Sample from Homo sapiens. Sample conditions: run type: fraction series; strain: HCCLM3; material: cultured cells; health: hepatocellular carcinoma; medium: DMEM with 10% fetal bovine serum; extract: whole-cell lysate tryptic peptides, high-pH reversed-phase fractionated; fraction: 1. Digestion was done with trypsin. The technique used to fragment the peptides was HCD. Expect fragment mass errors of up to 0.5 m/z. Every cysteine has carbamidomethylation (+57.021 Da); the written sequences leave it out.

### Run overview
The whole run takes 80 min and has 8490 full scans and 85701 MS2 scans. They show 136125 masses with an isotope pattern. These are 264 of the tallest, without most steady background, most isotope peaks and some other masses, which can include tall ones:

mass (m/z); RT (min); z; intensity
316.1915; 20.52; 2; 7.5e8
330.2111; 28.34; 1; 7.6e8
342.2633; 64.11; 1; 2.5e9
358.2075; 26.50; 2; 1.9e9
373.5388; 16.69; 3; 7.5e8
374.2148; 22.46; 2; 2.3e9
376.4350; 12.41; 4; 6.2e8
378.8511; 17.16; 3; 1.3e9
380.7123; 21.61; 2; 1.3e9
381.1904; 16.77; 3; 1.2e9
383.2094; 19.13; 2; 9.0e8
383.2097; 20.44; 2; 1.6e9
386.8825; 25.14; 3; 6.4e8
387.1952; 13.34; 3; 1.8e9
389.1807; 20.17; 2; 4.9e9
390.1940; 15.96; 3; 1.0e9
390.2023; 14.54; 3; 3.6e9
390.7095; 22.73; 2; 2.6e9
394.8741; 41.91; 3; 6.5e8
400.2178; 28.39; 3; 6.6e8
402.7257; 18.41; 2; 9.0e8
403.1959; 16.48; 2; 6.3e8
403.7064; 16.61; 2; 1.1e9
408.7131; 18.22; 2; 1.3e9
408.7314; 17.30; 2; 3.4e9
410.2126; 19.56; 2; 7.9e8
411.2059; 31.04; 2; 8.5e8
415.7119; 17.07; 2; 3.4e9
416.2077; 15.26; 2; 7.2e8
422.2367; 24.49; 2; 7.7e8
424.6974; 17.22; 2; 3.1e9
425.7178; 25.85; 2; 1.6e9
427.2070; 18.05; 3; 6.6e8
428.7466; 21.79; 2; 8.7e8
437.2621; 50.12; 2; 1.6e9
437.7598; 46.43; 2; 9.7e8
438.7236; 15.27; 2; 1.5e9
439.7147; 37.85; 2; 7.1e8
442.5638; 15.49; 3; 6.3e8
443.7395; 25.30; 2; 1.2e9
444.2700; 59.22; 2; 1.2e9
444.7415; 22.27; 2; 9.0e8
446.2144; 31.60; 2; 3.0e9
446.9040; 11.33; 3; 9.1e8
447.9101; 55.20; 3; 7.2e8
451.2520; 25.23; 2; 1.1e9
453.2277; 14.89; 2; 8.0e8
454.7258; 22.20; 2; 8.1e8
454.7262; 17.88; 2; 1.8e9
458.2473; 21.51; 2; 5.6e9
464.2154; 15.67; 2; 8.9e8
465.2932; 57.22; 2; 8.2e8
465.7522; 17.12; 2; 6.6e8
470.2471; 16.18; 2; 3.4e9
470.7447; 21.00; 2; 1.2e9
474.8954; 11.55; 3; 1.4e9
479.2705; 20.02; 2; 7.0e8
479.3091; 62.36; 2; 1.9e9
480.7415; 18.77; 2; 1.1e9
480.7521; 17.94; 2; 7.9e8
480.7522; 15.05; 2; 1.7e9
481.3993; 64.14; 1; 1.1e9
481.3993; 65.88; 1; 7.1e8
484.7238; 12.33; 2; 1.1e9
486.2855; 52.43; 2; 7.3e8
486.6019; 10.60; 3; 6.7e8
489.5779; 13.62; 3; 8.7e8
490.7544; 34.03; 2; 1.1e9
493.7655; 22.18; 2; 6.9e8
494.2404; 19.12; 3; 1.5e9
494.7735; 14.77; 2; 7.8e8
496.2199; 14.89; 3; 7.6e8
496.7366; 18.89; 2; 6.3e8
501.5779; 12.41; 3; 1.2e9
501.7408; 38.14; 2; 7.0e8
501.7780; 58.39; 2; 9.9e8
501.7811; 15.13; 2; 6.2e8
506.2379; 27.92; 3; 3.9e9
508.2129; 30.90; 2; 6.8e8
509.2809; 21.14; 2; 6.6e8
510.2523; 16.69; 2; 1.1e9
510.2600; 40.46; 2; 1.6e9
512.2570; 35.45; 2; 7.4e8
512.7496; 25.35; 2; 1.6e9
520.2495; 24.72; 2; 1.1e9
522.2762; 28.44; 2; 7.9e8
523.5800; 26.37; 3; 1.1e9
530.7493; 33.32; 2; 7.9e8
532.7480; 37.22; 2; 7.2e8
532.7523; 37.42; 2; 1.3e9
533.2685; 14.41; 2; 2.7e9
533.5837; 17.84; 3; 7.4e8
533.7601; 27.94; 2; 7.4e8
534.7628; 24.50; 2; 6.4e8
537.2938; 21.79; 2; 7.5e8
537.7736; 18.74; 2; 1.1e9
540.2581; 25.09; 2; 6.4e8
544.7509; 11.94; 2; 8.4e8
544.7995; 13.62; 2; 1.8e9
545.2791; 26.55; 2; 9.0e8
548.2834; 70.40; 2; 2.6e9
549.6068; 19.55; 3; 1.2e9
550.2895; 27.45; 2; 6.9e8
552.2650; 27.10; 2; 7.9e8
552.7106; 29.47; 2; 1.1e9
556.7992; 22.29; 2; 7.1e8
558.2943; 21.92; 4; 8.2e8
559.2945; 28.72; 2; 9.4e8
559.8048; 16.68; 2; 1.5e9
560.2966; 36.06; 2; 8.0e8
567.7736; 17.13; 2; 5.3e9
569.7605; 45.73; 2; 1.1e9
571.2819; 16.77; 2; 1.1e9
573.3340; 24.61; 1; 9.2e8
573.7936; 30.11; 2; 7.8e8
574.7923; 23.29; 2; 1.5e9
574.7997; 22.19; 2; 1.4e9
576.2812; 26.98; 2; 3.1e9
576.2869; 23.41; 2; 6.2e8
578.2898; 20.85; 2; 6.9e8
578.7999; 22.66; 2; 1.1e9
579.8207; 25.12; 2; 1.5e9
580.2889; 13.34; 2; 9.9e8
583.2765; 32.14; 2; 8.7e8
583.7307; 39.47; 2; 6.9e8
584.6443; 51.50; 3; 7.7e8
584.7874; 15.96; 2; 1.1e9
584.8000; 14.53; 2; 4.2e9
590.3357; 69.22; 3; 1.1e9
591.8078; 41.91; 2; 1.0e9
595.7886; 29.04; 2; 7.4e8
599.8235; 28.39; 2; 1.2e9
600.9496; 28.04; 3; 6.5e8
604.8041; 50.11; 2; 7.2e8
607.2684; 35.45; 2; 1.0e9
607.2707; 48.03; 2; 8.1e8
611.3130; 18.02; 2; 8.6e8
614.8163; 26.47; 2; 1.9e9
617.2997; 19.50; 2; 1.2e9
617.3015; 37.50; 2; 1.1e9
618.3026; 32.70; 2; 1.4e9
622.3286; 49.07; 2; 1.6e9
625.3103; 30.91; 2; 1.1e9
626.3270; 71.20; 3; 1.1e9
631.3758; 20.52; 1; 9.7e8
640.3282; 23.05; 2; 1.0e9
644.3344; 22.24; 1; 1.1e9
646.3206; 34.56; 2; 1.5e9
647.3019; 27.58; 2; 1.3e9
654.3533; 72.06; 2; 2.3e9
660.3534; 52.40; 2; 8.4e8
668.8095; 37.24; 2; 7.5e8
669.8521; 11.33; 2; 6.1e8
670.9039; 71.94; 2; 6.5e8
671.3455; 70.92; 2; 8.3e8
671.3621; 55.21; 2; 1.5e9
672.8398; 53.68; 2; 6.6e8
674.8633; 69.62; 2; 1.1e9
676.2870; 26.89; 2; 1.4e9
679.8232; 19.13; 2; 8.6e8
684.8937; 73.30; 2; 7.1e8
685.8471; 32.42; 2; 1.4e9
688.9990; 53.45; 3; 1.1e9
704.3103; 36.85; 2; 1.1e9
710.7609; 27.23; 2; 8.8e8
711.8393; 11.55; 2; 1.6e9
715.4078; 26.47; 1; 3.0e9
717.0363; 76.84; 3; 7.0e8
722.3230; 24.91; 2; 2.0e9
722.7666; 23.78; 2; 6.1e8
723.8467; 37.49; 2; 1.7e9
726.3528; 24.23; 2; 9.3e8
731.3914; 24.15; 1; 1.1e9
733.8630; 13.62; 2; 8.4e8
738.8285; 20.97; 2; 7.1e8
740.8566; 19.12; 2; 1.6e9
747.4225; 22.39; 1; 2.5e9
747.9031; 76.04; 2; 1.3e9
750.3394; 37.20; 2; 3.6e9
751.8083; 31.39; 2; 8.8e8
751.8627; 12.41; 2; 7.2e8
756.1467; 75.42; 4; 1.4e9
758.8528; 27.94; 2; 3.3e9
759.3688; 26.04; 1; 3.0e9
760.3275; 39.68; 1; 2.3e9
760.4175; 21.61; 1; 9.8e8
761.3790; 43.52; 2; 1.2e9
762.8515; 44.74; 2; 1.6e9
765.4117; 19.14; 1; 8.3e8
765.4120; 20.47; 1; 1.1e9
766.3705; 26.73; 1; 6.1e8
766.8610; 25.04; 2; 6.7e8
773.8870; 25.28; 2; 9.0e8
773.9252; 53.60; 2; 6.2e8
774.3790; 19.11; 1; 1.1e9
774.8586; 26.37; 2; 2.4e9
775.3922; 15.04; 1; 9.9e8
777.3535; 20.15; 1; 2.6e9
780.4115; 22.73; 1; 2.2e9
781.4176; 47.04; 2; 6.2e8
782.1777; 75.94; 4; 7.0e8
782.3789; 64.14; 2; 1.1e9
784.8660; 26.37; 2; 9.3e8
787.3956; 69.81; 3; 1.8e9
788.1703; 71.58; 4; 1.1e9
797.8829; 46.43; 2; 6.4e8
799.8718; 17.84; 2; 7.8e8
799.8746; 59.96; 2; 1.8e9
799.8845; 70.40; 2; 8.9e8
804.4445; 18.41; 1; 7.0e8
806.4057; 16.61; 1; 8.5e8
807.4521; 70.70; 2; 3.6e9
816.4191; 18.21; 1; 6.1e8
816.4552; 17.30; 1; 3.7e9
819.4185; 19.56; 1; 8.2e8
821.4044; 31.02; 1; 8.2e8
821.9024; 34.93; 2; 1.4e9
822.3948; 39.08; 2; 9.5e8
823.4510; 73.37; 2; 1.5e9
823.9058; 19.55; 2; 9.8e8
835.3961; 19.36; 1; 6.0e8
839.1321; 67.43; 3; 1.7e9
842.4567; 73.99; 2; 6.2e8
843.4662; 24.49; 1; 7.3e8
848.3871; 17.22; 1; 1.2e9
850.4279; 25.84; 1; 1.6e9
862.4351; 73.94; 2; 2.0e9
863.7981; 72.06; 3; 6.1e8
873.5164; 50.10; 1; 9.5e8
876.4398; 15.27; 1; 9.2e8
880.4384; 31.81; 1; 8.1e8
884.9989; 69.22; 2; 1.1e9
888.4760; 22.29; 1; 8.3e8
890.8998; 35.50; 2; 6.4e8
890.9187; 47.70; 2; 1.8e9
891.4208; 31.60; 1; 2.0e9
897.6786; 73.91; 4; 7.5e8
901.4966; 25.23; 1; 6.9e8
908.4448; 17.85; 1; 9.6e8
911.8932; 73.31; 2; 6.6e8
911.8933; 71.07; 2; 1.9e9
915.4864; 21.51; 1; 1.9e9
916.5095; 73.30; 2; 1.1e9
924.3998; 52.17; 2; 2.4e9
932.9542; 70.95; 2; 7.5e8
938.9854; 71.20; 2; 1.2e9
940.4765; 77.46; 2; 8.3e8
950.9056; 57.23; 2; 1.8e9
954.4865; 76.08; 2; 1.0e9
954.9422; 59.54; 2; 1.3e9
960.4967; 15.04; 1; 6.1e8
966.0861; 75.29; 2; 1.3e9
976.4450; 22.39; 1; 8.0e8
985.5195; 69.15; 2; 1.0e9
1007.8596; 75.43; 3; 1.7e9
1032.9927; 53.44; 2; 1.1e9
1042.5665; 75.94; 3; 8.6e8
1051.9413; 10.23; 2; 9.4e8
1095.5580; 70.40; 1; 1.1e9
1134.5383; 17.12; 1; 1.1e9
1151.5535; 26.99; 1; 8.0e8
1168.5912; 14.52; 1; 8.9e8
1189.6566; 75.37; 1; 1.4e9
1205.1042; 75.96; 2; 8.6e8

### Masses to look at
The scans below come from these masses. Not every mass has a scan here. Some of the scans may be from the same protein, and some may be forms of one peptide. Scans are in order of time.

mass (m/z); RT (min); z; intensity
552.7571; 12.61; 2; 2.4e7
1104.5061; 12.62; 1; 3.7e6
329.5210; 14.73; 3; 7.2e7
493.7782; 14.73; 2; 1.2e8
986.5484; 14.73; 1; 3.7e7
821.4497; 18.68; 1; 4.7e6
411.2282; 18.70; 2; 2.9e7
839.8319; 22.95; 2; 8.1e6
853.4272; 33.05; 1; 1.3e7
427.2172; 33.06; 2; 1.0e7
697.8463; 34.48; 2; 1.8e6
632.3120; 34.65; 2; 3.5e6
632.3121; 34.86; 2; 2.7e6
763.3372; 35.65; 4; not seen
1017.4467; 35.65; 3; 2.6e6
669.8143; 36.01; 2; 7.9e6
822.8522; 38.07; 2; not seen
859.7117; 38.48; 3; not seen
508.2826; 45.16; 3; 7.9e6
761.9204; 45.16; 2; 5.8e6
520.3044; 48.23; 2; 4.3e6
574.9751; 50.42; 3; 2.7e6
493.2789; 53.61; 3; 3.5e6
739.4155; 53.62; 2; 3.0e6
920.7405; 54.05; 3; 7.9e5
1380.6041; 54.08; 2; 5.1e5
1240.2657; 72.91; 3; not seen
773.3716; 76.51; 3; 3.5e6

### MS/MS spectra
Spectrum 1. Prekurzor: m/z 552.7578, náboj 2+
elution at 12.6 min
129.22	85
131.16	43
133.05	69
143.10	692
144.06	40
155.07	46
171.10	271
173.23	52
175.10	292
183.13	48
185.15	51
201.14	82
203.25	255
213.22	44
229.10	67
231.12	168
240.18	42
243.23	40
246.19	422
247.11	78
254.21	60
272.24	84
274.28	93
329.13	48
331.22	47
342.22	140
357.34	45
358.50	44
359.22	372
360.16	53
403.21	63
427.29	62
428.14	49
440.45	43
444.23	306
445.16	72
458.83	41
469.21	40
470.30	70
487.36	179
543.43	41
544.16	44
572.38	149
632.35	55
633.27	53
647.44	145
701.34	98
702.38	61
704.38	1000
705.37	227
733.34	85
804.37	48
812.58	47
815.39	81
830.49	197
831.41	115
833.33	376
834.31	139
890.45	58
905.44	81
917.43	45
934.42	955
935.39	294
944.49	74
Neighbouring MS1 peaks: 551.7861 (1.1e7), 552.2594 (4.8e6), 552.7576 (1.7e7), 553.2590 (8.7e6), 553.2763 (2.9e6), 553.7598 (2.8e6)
Ranking:
1. AVTEGCQPSR: 99%
Annotated peaks: 175.10: y1, 359.22: y3, 487.36: y4, 647.44: y5, 704.38: y6, 833.33: y7, 934.42: y8, 171.10: b2, 272.24: b3, 342.22: y3-NH3, 469.21: y4-H2O, 470.30: y4-NH3, 917.43: y8-NH3, 254.21: b3-H2O, 143.10: a2, 815.39: y7-H2O or a8, 360.16: y3 M+1, 705.37: y6 M+1, 834.31: y7 M+1, 935.39: y8 M+1

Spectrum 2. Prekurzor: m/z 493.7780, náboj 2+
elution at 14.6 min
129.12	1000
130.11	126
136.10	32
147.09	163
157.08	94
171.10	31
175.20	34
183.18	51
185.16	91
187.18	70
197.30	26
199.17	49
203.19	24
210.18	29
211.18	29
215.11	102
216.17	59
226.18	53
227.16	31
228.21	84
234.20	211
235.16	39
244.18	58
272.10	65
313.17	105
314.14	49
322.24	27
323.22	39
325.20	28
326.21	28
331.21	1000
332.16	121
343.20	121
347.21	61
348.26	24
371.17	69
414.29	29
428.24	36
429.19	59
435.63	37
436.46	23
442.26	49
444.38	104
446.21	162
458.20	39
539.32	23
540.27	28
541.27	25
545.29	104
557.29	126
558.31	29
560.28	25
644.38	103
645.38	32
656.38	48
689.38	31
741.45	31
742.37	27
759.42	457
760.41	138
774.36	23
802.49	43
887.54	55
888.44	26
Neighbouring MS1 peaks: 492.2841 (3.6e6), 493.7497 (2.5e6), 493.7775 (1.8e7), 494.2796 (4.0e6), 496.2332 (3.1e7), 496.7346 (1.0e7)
Ranking:
1. VKDVVDPSK: 99%
Annotated peaks: 147.09: y1, 234.20: y2, 331.21: y3, 446.21: y4, 545.29: y5, 644.38: y6, 759.42: y7, 887.54: y8, 444.38: y8 2+, 228.21: b2, 343.20: b3, 442.26: b4, 656.38: b6, 129.12: y1-H2O, 313.17: y3-H2O, 428.24: y4-H2O, 429.19: y4-NH3, 741.45: y7-H2O, 210.18: b2-H2O, 325.20: b3-H2O, 326.21: b3-NH3, 414.29: a4, 645.38: y6 M+1, 760.41: y7 M+1, 888.44: y8 M+1

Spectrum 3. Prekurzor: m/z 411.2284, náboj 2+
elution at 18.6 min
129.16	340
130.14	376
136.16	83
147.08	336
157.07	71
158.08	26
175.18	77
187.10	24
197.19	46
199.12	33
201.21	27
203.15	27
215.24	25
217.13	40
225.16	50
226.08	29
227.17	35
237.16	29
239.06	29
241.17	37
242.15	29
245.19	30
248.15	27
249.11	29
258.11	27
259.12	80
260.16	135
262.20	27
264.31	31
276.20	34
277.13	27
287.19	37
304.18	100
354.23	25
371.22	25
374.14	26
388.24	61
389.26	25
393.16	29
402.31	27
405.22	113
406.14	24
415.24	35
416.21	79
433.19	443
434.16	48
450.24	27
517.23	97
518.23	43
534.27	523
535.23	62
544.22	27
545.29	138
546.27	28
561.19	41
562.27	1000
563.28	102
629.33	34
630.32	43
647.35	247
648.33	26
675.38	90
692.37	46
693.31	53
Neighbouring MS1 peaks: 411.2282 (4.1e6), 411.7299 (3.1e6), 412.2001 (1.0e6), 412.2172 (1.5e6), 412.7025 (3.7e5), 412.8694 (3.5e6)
Ranking:
1. KMQSSLK: 95%
Annotated peaks: 147.08: y1, 562.27: y5, 693.31: y6, 388.24: b3, 675.38: b6, 129.16: y1-H2O, 416.21: y4-H2O, 371.22: b3-NH3, 647.35: a6, 260.16: b2 or y2, 545.29: y5-NH3 or b5-NH3, 563.28: y5 M+1

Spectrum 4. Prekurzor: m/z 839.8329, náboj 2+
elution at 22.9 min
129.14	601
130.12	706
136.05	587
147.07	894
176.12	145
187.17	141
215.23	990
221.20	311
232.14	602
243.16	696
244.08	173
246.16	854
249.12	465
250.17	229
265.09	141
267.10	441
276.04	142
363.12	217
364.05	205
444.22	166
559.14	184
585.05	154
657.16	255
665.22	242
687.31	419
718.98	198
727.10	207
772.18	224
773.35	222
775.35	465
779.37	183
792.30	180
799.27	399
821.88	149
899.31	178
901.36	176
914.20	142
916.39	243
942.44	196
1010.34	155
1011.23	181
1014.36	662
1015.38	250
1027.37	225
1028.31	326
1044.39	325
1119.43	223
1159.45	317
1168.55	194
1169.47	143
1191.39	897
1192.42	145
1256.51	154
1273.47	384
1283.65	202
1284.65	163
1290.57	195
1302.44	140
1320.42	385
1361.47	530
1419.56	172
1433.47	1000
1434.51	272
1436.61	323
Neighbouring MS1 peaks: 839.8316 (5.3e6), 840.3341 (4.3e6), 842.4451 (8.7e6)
Ranking:
1. IEYNDQNDGSCDVK, carrying a sodium ion in place of a proton (+21.982 Da) at an undetermined site: 90%
Annotated peaks: 147.07: y1, 246.16: y2, 665.22: y6, 916.39: y8, 1044.39: y9, 1159.45: y10, 1273.47: y11, 1436.61: y12, 718.98: y12 2+, 243.16: b2, 1014.36: b8, 1433.47: b12, 129.14: y1-H2O, 130.12: y1-NH3, 899.31: y8-NH3, 1027.37: y9-NH3, 1256.51: y11-NH3, 1419.56: y12-NH3, 215.23: a2, 136.05: immonium Y, 1015.38: b8 M+1, 1434.51: b12 M+1

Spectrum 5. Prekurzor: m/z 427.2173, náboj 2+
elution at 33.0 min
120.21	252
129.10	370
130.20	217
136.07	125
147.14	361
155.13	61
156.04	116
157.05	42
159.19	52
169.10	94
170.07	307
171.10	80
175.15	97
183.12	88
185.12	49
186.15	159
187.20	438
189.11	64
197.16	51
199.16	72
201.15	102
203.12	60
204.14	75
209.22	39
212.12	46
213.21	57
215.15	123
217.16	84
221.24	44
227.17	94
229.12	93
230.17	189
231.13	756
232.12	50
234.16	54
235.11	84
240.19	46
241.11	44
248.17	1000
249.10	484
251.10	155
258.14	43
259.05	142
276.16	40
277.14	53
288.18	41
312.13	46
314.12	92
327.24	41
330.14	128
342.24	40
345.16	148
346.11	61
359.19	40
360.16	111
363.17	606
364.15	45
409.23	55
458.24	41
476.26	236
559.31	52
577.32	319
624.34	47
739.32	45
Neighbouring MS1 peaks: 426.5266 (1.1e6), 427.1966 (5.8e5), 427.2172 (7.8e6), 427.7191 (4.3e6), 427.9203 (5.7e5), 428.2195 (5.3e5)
Ranking:
1. EFTIDTK: 99%
Annotated peaks: 147.14: y1, 248.17: y2, 363.17: y3, 476.26: y4, 577.32: y5, 277.14: b2, 129.10: y1-H2O, 230.17: y2-H2O, 231.13: y2-NH3, 345.16: y3-H2O, 458.24: y4-H2O, 559.31: y5-H2O, 259.05: b2-H2O, 360.16: b3-H2O, 120.21: immonium F, 364.15: y3 M+1

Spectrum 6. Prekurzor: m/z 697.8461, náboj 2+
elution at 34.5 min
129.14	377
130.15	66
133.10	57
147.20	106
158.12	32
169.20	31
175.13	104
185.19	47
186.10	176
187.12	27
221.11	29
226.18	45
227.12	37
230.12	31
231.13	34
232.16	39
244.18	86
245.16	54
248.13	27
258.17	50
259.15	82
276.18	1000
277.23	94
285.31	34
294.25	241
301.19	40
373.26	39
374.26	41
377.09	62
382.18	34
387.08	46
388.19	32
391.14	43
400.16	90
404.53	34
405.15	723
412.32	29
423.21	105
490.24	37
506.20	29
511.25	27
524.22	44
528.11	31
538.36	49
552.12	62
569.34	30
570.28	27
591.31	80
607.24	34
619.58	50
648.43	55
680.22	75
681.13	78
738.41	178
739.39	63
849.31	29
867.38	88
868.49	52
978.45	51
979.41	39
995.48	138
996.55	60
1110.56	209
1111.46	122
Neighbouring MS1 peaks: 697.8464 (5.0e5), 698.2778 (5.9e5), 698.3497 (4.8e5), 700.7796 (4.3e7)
Ranking:
1. VGKDQEFTVDTR: 99%
Annotated peaks: 175.13: y1, 276.18: y2, 391.14: y3, 490.24: y4, 591.31: y5, 738.41: y6, 867.38: y7, 995.48: y8, 1110.56: y9, 648.43: y11 2+, 285.31: b3, 400.16: b4, 158.12: y1-NH3, 258.17: y2-H2O, 259.15: y2-NH3, 373.26: y3-H2O, 374.26: y3-NH3, 978.45: y8-NH3, 382.18: b4-H2O, 511.25: b5-NH3, 129.14: a2, 739.39: y6 M+1, 868.49: y7 M+1, 979.41: y8-NH3 M+1, 996.55: y8 M+1, 1111.46: y9 M+1

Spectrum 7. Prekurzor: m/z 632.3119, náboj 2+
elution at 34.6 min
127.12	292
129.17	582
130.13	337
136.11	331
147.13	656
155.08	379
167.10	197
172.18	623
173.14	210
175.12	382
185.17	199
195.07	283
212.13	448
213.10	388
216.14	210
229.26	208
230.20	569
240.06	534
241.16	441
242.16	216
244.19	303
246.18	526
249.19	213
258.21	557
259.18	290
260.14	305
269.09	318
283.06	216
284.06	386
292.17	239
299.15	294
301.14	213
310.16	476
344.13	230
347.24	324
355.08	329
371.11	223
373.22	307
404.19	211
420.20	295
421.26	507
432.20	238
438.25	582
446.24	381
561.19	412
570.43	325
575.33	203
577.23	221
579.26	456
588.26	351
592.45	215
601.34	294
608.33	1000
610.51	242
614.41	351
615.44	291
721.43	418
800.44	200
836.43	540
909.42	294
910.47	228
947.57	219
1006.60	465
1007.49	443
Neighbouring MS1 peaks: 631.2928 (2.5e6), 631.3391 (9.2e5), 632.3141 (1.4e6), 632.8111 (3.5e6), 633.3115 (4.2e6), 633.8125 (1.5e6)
Ranking:
1. QEPGNYEVSIK: 99%
Annotated peaks: 147.13: y1, 260.14: y2, 347.24: y3, 446.24: y4, 575.33: y5, 909.42: y8, 1006.60: y9, 258.21: b2, 355.08: b3, 129.17: y1-H2O, 240.06: b2-H2O, 800.44: b7-H2O, 230.20: a2, 136.11: immonium Y

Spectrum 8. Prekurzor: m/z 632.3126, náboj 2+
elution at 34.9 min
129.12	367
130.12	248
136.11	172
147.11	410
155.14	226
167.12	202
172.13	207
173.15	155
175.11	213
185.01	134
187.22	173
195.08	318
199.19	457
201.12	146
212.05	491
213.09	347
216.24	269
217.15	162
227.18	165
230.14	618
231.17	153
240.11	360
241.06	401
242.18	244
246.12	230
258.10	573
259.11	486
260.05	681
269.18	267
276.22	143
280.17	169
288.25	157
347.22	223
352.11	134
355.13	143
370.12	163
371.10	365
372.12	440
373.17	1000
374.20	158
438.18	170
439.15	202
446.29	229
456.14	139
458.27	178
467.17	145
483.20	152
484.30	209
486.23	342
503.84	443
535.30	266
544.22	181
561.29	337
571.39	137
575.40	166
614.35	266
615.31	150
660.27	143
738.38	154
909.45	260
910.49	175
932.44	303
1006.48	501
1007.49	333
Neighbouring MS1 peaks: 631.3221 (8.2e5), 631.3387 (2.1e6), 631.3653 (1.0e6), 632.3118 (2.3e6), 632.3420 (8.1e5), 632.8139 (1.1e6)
The same precursor as scan 7 and at about the same time. Recurring here: that scan's b3, y1, y2, y3, y4, y5, y8 and y9.
Ranking:
1. QEPGNYEVSIK: 99%
Annotated peaks: 147.11: y1, 260.05: y2, 347.22: y3, 446.29: y4, 575.40: y5, 288.25: y5 2+, 738.38: y6, 909.45: y8, 1006.48: y9, 503.84: y9 2+, 258.10: b2, 355.13: b3, 129.12: y1-H2O, 240.11: b2-H2O, 241.06: b2-NH3, 230.14: a2, 136.11: immonium Y, 910.49: y8 M+1, 1007.49: y9 M+1

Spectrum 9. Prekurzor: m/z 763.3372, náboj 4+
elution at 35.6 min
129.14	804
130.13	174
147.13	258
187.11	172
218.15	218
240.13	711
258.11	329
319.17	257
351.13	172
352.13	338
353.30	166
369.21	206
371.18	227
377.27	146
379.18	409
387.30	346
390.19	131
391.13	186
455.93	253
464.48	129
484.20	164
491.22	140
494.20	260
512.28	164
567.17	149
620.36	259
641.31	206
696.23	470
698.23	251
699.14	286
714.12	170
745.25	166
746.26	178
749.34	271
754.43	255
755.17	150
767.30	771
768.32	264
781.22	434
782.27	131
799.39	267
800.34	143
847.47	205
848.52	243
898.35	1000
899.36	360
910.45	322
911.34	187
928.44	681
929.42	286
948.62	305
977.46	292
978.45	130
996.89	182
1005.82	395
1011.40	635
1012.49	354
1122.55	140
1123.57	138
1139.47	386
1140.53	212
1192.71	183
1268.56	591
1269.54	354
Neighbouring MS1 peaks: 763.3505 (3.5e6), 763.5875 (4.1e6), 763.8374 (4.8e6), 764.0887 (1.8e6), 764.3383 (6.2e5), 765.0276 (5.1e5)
Ranking:
1. TLHCEGTEINSDDEQESKEVEETATAK: 99%
Annotated peaks: 147.13: y1, 218.15: y2, 319.17: y3, 390.19: y4, 491.22: y5, 620.36: y6, 749.34: y7, 848.52: y8, 977.46: y9, 1192.71: y11, 847.47: y15 2+, 948.62: y17 2+, 1005.82: y18 2+, 352.13: b3, 512.28: b4, 641.31: b5, 698.23: b6, 799.39: b7, 928.44: b8, 129.14: y1-H2O, 494.20: b4-H2O, 910.45: b8-H2O, 187.11: a2, 484.20: y13 3+ or a4, 800.34: b7 M+1, 911.34: b8-H2O M+1, 929.42: b8 M+1, 978.45: y9 M+1

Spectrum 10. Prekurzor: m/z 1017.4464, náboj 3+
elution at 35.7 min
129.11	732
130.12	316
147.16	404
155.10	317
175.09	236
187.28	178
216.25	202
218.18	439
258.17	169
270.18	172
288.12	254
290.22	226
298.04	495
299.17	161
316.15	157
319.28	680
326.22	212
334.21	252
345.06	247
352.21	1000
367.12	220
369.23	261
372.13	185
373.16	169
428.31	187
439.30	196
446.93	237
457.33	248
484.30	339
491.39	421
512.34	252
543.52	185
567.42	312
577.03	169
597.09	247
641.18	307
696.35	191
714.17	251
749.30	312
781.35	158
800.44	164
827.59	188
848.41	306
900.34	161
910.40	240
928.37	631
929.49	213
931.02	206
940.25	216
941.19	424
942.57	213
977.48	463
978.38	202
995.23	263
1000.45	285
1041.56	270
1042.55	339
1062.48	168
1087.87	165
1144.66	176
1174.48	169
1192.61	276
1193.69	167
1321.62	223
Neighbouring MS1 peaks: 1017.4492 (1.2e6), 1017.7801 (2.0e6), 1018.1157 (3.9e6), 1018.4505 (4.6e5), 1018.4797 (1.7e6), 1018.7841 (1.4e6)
Same neutral mass as scan 9, in a different charge state and at about the same time. Shared peaks include scan 9's y1, y2, y3, y5, y7, y8, y9 and y11.
Ranking:
1. TLHCEGTEINSDDEQESKEVEETATAK: 99%
Annotated peaks: 147.16: y1, 218.18: y2, 319.28: y3, 491.39: y5, 749.30: y7, 848.41: y8, 977.48: y9, 1192.61: y11, 597.09: y11 2+, 1321.62: y12, 1062.48: y19 2+, 352.21: b3, 641.18: b5, 928.37: b8, 1041.56: b9, 129.11: y1-H2O, 334.21: b3-H2O, 910.40: b8-H2O, 512.34: b4 or b9-H2O 2+, 929.49: b8 M+1, 978.38: y9 M+1, 1193.69: y11 M+1

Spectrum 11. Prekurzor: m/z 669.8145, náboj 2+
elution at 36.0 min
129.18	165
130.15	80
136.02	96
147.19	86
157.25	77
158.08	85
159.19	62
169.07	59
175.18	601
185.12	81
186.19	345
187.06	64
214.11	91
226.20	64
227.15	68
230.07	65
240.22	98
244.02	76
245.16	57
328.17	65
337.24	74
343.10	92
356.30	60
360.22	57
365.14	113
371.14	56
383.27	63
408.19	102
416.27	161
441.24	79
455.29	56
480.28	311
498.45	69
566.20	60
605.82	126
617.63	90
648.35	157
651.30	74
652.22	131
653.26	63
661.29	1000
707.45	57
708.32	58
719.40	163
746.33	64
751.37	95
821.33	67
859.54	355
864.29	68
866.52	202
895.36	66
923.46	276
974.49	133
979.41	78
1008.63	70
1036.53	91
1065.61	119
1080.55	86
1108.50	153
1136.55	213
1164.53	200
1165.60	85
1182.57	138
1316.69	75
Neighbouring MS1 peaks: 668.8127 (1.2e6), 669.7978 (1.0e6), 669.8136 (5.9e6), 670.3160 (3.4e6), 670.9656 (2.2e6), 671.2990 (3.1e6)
Ranking:
1. NVEDLSGGELQR with a sodium ion in place of a proton (+21.982 Da); the site is not settled: 90%
Annotated peaks: 175.18: y1, 416.27: y3, 746.33: y7, 859.54: y8, 974.49: y9, 214.11: b2, 365.14: b3, 480.28: b4, 923.46: b9, 1036.53: b10, 1164.53: b11, 157.25: y1-H2O, 158.08: y1-NH3, 1108.50: y10-NH3, 719.40: b7-H2O, 186.19: a2, 337.24: a3, 895.36: a9, 1136.55: a11, 661.29: precursor-H2O 2+, 1165.60: b11 M+1

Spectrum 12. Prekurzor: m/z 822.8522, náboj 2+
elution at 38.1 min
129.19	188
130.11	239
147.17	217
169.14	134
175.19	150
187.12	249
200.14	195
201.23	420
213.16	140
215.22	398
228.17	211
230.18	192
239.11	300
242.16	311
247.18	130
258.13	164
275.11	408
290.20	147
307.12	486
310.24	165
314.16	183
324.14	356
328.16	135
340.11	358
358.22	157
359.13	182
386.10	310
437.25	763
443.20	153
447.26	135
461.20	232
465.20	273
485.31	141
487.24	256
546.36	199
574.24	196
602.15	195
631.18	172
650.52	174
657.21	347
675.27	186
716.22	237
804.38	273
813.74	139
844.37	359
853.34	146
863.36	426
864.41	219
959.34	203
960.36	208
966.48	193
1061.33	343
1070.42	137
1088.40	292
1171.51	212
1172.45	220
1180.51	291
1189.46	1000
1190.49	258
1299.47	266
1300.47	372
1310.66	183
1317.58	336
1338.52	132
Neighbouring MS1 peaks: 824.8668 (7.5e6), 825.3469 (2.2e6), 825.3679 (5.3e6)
Ranking:
1. VDIQTEDLEDGTCK with a sodium ion in place of a proton (+21.982 Da) (unlocalised): 90%
Annotated peaks: 147.17: y1, 307.12: y2, 465.20: y4, 844.37: y7, 959.34: y8, 1088.40: y9, 1189.46: y10, 1317.58: y11, 215.22: b2, 328.16: b3, 1180.51: b10, 1338.52: b12, 129.19: y1-H2O, 130.11: y1-NH3, 290.20: y2-NH3, 447.26: y4-H2O, 1070.42: y9-H2O, 1172.45: y10-NH3, 1299.47: y11-H2O, 1300.47: y11-NH3, 310.24: b3-H2O, 187.12: a2, 813.74: precursor-H2O 2+, 1190.49: y10 M+1

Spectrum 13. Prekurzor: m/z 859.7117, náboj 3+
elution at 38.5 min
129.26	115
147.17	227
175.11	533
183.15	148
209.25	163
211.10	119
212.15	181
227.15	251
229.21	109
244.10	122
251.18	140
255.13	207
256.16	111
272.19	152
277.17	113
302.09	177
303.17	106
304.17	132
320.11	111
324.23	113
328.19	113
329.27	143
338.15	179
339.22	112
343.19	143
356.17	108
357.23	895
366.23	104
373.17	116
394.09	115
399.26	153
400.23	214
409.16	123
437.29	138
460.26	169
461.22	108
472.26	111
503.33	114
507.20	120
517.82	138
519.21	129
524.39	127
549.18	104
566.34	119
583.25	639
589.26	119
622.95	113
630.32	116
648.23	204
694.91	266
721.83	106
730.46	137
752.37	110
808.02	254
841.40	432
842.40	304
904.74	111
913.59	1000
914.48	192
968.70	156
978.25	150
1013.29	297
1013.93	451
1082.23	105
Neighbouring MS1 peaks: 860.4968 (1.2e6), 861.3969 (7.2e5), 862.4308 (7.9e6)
Ranking:
1. WDLHAEPNPEAGPEDRDEGATDR: 99%
Annotated peaks: 175.11: y1, 519.21: y5, 648.23: y6, 460.26: y8 2+, 517.82: y9 2+, 694.91: y13 2+, 808.02: y15 2+, 913.59: y17 2+, 978.25: y18 2+, 1013.93: y19 2+, 1082.23: y20 2+, 302.09: b2, 752.37: b6, 272.19: y2-H2O

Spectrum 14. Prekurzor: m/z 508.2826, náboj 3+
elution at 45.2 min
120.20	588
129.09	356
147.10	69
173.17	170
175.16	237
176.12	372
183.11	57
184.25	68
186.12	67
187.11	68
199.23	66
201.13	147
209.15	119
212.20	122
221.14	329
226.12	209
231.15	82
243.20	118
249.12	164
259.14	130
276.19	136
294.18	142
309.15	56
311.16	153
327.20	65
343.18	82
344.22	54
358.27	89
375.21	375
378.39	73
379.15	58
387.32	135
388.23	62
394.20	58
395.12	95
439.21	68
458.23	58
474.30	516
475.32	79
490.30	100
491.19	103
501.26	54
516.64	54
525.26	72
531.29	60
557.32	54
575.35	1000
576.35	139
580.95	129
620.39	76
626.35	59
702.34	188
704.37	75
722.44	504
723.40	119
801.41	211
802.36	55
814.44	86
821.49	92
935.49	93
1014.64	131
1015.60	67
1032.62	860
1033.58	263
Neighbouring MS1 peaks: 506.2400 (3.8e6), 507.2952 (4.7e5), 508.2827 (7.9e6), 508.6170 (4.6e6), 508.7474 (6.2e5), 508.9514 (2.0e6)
Ranking:
1. FTNKPNVFTVVTR: 99%
Annotated peaks: 175.16: y1, 276.19: y2, 375.21: y3, 474.30: y4, 575.35: y5, 722.44: y6, 821.49: y7, 935.49: y8, 1032.62: y9, 580.95: y10 2+, 249.12: b2, 491.19: b4, 702.34: b6, 801.41: b7, 525.26: b9 2+, 259.14: y2-NH3, 358.27: y3-NH3, 557.32: y5-H2O, 704.37: y6-H2O, 231.15: b2-H2O, 221.14: a2, 120.20: immonium F, 475.32: y4 M+1, 576.35: y5 M+1, 723.40: y6 M+1, 802.36: b7 M+1, 1033.58: y9 M+1

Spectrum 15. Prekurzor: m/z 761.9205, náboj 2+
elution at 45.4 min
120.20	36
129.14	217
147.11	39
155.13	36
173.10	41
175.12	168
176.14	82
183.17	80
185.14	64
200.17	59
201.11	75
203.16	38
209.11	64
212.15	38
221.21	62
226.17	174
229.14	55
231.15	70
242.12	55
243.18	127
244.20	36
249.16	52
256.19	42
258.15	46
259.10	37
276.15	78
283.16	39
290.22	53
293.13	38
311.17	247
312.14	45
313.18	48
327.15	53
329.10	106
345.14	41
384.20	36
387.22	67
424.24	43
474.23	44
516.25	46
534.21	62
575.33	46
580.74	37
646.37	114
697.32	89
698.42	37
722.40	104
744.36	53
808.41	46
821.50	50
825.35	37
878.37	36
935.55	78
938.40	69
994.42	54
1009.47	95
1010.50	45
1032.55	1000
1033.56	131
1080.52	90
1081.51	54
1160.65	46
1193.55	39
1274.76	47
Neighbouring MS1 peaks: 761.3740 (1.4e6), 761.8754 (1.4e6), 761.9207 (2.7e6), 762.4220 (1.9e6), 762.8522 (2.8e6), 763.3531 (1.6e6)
Same neutral mass as scan 14, at another charge and at about the same time. Recurring here: that scan's b2, y1, y2, y5, y6, y7, y8 and y9.
Ranking:
1. FTNKPNVFTVVTR: 99%
Annotated peaks: 175.12: y1, 276.15: y2, 575.33: y5, 722.40: y6, 821.50: y7, 935.55: y8, 1032.55: y9, 1160.65: y10, 1274.76: y11, 249.16: b2, 258.15: y2-H2O, 231.15: b2-H2O, 345.14: b3-H2O, 221.21: a2, 1033.56: y9 M+1

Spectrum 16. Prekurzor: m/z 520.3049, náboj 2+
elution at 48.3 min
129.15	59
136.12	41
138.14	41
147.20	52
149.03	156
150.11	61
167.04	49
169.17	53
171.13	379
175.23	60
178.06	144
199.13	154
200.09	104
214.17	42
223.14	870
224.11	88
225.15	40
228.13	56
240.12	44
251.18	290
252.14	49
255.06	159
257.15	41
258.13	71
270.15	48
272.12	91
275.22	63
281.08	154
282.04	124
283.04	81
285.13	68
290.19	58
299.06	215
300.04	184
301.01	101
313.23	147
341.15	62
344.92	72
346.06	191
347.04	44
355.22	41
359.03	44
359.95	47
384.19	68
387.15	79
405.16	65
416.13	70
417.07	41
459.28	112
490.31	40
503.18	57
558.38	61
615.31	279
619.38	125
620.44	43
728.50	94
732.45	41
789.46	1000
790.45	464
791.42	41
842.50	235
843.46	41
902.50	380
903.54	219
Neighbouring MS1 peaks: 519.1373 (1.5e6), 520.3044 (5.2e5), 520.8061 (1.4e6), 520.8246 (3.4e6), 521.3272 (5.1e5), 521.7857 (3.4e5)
Ranking:
1. HIGISFIPR: 99%
Annotated peaks: 175.23: y1, 272.12: y2, 619.38: y5, 732.45: y6, 789.46: y7, 902.50: y8, 251.18: b2, 290.19: b3-H2O, 490.31: b5-H2O, 223.14: a2, 255.06: y2-NH3 or b5 2+, 620.44: y5 M+1, 790.45: y7 M+1, 903.54: y8 M+1

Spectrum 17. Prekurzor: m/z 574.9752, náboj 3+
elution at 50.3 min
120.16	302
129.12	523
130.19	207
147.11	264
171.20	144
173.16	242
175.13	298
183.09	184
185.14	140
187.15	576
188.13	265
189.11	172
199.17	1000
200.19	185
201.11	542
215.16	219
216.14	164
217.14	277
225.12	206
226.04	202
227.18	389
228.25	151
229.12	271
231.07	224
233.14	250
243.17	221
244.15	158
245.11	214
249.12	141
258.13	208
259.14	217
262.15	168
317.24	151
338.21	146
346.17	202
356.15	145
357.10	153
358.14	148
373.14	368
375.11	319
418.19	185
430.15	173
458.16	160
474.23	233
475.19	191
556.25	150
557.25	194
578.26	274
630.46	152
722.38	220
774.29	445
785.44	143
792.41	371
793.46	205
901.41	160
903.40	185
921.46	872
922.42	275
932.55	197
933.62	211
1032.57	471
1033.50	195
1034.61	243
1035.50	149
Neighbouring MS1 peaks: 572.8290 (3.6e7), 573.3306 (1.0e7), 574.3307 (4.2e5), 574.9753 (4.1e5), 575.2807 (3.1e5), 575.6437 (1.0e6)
Against scan 15, this peptide measures about 200.08 Da heavier. The peaks in common include scan 15's y1, y6 and y9.
Ranking:
1. EAFTNKPNVFTVVTR: 90%
Annotated peaks: 175.13: y1, 375.11: y3, 474.23: y4, 722.38: y6, 1032.57: y9, 201.11: b2, 346.17: b6 2+, 258.13: y2-H2O, 259.14: y2-NH3, 183.09: b2-H2O, 173.16: a2, 120.16: immonium F, 1033.50: y9 M+1

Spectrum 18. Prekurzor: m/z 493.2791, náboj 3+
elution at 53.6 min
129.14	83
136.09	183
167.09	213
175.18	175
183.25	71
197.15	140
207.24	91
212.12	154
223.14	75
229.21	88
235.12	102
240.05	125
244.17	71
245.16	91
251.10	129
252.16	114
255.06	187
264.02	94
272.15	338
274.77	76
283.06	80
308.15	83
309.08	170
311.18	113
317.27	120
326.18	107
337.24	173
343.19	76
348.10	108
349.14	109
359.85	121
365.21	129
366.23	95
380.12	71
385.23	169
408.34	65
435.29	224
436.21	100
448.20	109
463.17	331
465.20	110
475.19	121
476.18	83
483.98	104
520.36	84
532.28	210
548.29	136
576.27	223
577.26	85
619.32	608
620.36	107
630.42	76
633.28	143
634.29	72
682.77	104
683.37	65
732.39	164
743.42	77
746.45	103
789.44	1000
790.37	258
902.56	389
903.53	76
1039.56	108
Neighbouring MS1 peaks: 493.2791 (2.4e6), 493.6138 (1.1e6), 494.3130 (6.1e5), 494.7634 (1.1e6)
Compared with scan 16, this peptide measures about 438.22 Da heavier. Recurring here: that scan's y1, y2, y5, y6, y7 and y8.
Ranking:
1. LPNNHIGISFIPR: 99%
Annotated peaks: 175.18: y1, 272.15: y2, 385.23: y3, 532.28: y4, 619.32: y5, 732.39: y6, 789.44: y7, 902.56: y8, 1039.56: y9, 520.36: y9 2+, 682.77: y12 2+, 576.27: b5, 746.45: b7, 308.15: b3-NH3, 183.25: a2, 548.29: a5, 620.36: y5 M+1, 790.37: y7 M+1, 903.53: y8 M+1

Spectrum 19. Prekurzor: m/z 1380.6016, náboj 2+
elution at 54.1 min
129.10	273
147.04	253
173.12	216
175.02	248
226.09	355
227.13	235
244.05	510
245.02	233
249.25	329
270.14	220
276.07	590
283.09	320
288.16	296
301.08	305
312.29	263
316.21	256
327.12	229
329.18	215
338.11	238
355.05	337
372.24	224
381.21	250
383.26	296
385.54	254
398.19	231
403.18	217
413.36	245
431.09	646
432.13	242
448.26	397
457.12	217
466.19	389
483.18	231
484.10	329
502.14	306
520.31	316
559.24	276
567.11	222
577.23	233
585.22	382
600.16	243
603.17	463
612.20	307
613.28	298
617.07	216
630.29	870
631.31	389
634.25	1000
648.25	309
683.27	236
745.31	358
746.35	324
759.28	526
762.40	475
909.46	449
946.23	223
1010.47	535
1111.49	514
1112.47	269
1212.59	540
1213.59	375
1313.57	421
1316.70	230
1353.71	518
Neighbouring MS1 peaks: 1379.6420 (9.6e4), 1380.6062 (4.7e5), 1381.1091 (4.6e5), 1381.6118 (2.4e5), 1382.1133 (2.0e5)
Ranking:
1. EFGDQAEAAQDATLTTTTFQNEDEK: 99%
Annotated peaks: 147.04: y1, 276.07: y2, 520.31: y4, 634.25: y5, 762.40: y6, 909.46: y7, 1010.47: y8, 1111.49: y9, 1212.59: y10, 1313.57: y11, 577.23: b5, 648.25: b6, 129.10: y1-H2O, 316.21: b3-H2O, 431.09: b4-H2O, 559.24: b5-H2O, 630.29: b6-H2O, 759.28: b7-H2O, 249.25: a2, 432.13: b4-H2O M+1, 631.31: b6-H2O M+1, 1112.47: y9 M+1, 1213.59: y10 M+1

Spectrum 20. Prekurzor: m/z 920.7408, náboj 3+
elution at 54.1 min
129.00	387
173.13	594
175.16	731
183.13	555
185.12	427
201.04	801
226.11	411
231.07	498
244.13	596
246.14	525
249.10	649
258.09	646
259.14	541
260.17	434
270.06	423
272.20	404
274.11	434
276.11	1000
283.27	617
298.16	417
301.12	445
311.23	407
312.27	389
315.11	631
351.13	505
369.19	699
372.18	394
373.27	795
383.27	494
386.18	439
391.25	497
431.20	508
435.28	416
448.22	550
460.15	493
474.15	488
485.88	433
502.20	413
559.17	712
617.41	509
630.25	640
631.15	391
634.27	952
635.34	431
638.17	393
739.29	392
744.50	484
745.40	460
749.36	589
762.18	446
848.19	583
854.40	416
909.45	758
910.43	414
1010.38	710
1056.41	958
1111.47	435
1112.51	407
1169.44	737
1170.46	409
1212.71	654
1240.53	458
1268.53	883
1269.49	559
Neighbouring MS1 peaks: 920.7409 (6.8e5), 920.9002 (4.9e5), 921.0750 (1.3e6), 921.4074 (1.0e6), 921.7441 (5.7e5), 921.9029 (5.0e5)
Same neutral mass as scan 19, at another charge and at about the same time. Recurring here: scan 19's y2, y5, y6, y7, y8, y9 and y10.
Ranking:
1. EFGDQAEAAQDATLTTTTFQNEDEK: 90%
Annotated peaks: 276.11: y2, 391.25: y3, 634.27: y5, 762.18: y6, 909.45: y7, 1010.38: y8, 1111.47: y9, 1212.71: y10, 848.19: b8, 617.41: b12 2+, 249.10: a2, 635.34: y5 M+1, 910.43: y7 M+1

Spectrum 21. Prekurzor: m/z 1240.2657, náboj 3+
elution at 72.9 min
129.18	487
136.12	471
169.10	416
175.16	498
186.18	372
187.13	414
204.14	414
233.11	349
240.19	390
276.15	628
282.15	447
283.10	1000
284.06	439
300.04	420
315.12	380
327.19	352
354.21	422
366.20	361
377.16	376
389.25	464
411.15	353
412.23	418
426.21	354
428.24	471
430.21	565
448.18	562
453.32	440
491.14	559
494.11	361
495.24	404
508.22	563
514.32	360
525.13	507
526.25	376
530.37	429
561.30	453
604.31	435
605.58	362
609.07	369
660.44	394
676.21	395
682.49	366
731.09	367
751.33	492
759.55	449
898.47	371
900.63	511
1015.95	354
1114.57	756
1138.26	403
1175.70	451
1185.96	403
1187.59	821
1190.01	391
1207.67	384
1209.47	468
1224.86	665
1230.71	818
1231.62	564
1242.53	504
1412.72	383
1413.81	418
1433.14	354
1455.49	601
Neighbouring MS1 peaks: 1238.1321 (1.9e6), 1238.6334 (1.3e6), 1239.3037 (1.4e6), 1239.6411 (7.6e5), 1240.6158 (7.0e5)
Ranking:
1. VGEPGQAGNPALVSAYGTGLEGGTTGIQSEFFINTTR, carrying a sodium ion in place of a proton (+21.982 Da) at an undetermined site: 40%
Annotated peaks: 175.16: y1, 276.15: y2, 377.16: y3, 491.14: y4, 604.31: y5, 751.33: y6, 898.47: y7, 1114.57: y9, 1242.53: y10, 1412.72: y12, 1185.96: y22 2+, 1455.49: y28 2+, 129.18: a2, 136.12: immonium Y, 1413.81: y12 M+1

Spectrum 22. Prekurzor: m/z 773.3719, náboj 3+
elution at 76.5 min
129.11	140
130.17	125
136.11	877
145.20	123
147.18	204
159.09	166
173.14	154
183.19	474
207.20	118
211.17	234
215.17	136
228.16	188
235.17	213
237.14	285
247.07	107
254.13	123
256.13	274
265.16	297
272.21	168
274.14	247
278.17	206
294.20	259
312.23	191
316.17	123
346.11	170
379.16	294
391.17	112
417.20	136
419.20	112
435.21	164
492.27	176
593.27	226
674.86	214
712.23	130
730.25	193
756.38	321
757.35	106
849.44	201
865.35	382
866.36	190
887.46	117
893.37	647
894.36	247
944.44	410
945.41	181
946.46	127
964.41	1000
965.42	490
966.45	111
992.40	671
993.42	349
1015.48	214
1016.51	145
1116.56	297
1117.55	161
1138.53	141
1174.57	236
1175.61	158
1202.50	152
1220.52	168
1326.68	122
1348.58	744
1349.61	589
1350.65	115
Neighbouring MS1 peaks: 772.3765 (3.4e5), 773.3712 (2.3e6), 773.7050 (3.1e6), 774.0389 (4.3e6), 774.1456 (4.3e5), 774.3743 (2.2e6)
Ranking: unassigned

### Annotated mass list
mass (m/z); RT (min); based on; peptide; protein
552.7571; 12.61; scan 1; AVTEGCQPSR; FLNB
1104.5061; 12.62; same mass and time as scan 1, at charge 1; AVTEGCQPSR; FLNB
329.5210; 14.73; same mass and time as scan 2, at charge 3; VKDVVDPSK; FLNB
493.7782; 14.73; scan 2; VKDVVDPSK; FLNB
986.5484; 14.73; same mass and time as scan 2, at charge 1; VKDVVDPSK; FLNB
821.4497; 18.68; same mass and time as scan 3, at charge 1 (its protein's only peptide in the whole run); KMQSSLK; MTG1 (rests on one peptide)
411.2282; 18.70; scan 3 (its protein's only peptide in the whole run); KMQSSLK; MTG1 (rests on one peptide)
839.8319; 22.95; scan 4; IEYNDQNDGSCDVK with a sodium ion in place of a proton (+21.982 Da); the site is not settled; FLNB
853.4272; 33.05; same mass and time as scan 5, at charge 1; EFTIDTK; FLNB
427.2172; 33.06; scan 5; EFTIDTK; FLNB
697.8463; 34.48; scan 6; VGKDQEFTVDTR; FLNB
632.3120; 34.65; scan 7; QEPGNYEVSIK; FLNB
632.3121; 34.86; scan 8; QEPGNYEVSIK; FLNB
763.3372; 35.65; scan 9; TLHCEGTEINSDDEQESKEVEETATAK; NCAPG
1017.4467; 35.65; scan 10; TLHCEGTEINSDDEQESKEVEETATAK; NCAPG
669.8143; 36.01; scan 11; NVEDLSGGELQR and a sodium ion in place of a proton (+21.982 Da), position not fixed by the fragments; ABCE1
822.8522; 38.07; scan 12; VDIQTEDLEDGTCK with a sodium ion in place of a proton (+21.982 Da) (unlocalised); FLNB
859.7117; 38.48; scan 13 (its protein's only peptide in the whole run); WDLHAEPNPEAGPEDRDEGATDR; DGKZ (rests on one peptide)
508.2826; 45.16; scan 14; FTNKPNVFTVVTR; FLNB
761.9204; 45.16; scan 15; FTNKPNVFTVVTR; FLNB
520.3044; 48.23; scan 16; HIGISFIPR; FLNB
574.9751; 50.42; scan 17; EAFTNKPNVFTVVTR; FLNB
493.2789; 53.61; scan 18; LPNNHIGISFIPR; FLNB
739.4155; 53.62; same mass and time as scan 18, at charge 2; LPNNHIGISFIPR; FLNB
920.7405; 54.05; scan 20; EFGDQAEAAQDATLTTTTFQNEDEK; NCAPG
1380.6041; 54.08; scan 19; EFGDQAEAAQDATLTTTTFQNEDEK; NCAPG
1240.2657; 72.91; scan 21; VGEPGQAGNPALVSAYGTGLEGGTTGIQSEFFINTTR with a sodium ion in place of a proton (+21.982 Da) (unlocalised) (only a guess); FLNB, if the peptide is right
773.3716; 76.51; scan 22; no label; -

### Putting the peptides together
- Scans 1, 2, 4, 5, 6, 7, 8, 12, 14, 15, 16, 17 and 18: 11 peptides of Filamin-B (FLNB, O75369). These scans cover residues 594-607, 958-969, 1060-1066, 1321-1330, 1340-1354, 1415-1423, 1957-1969, 2045-2058 and 2255-2265 of its 2602 residues. Scan 21 may belong here too.
- Scans 9, 10, 19 and 20: 2 peptides of Condensin complex subunit 3 (NCAPG, Q9BPX3). These scans cover residues 664-690 and 900-924 of its 1015 residues.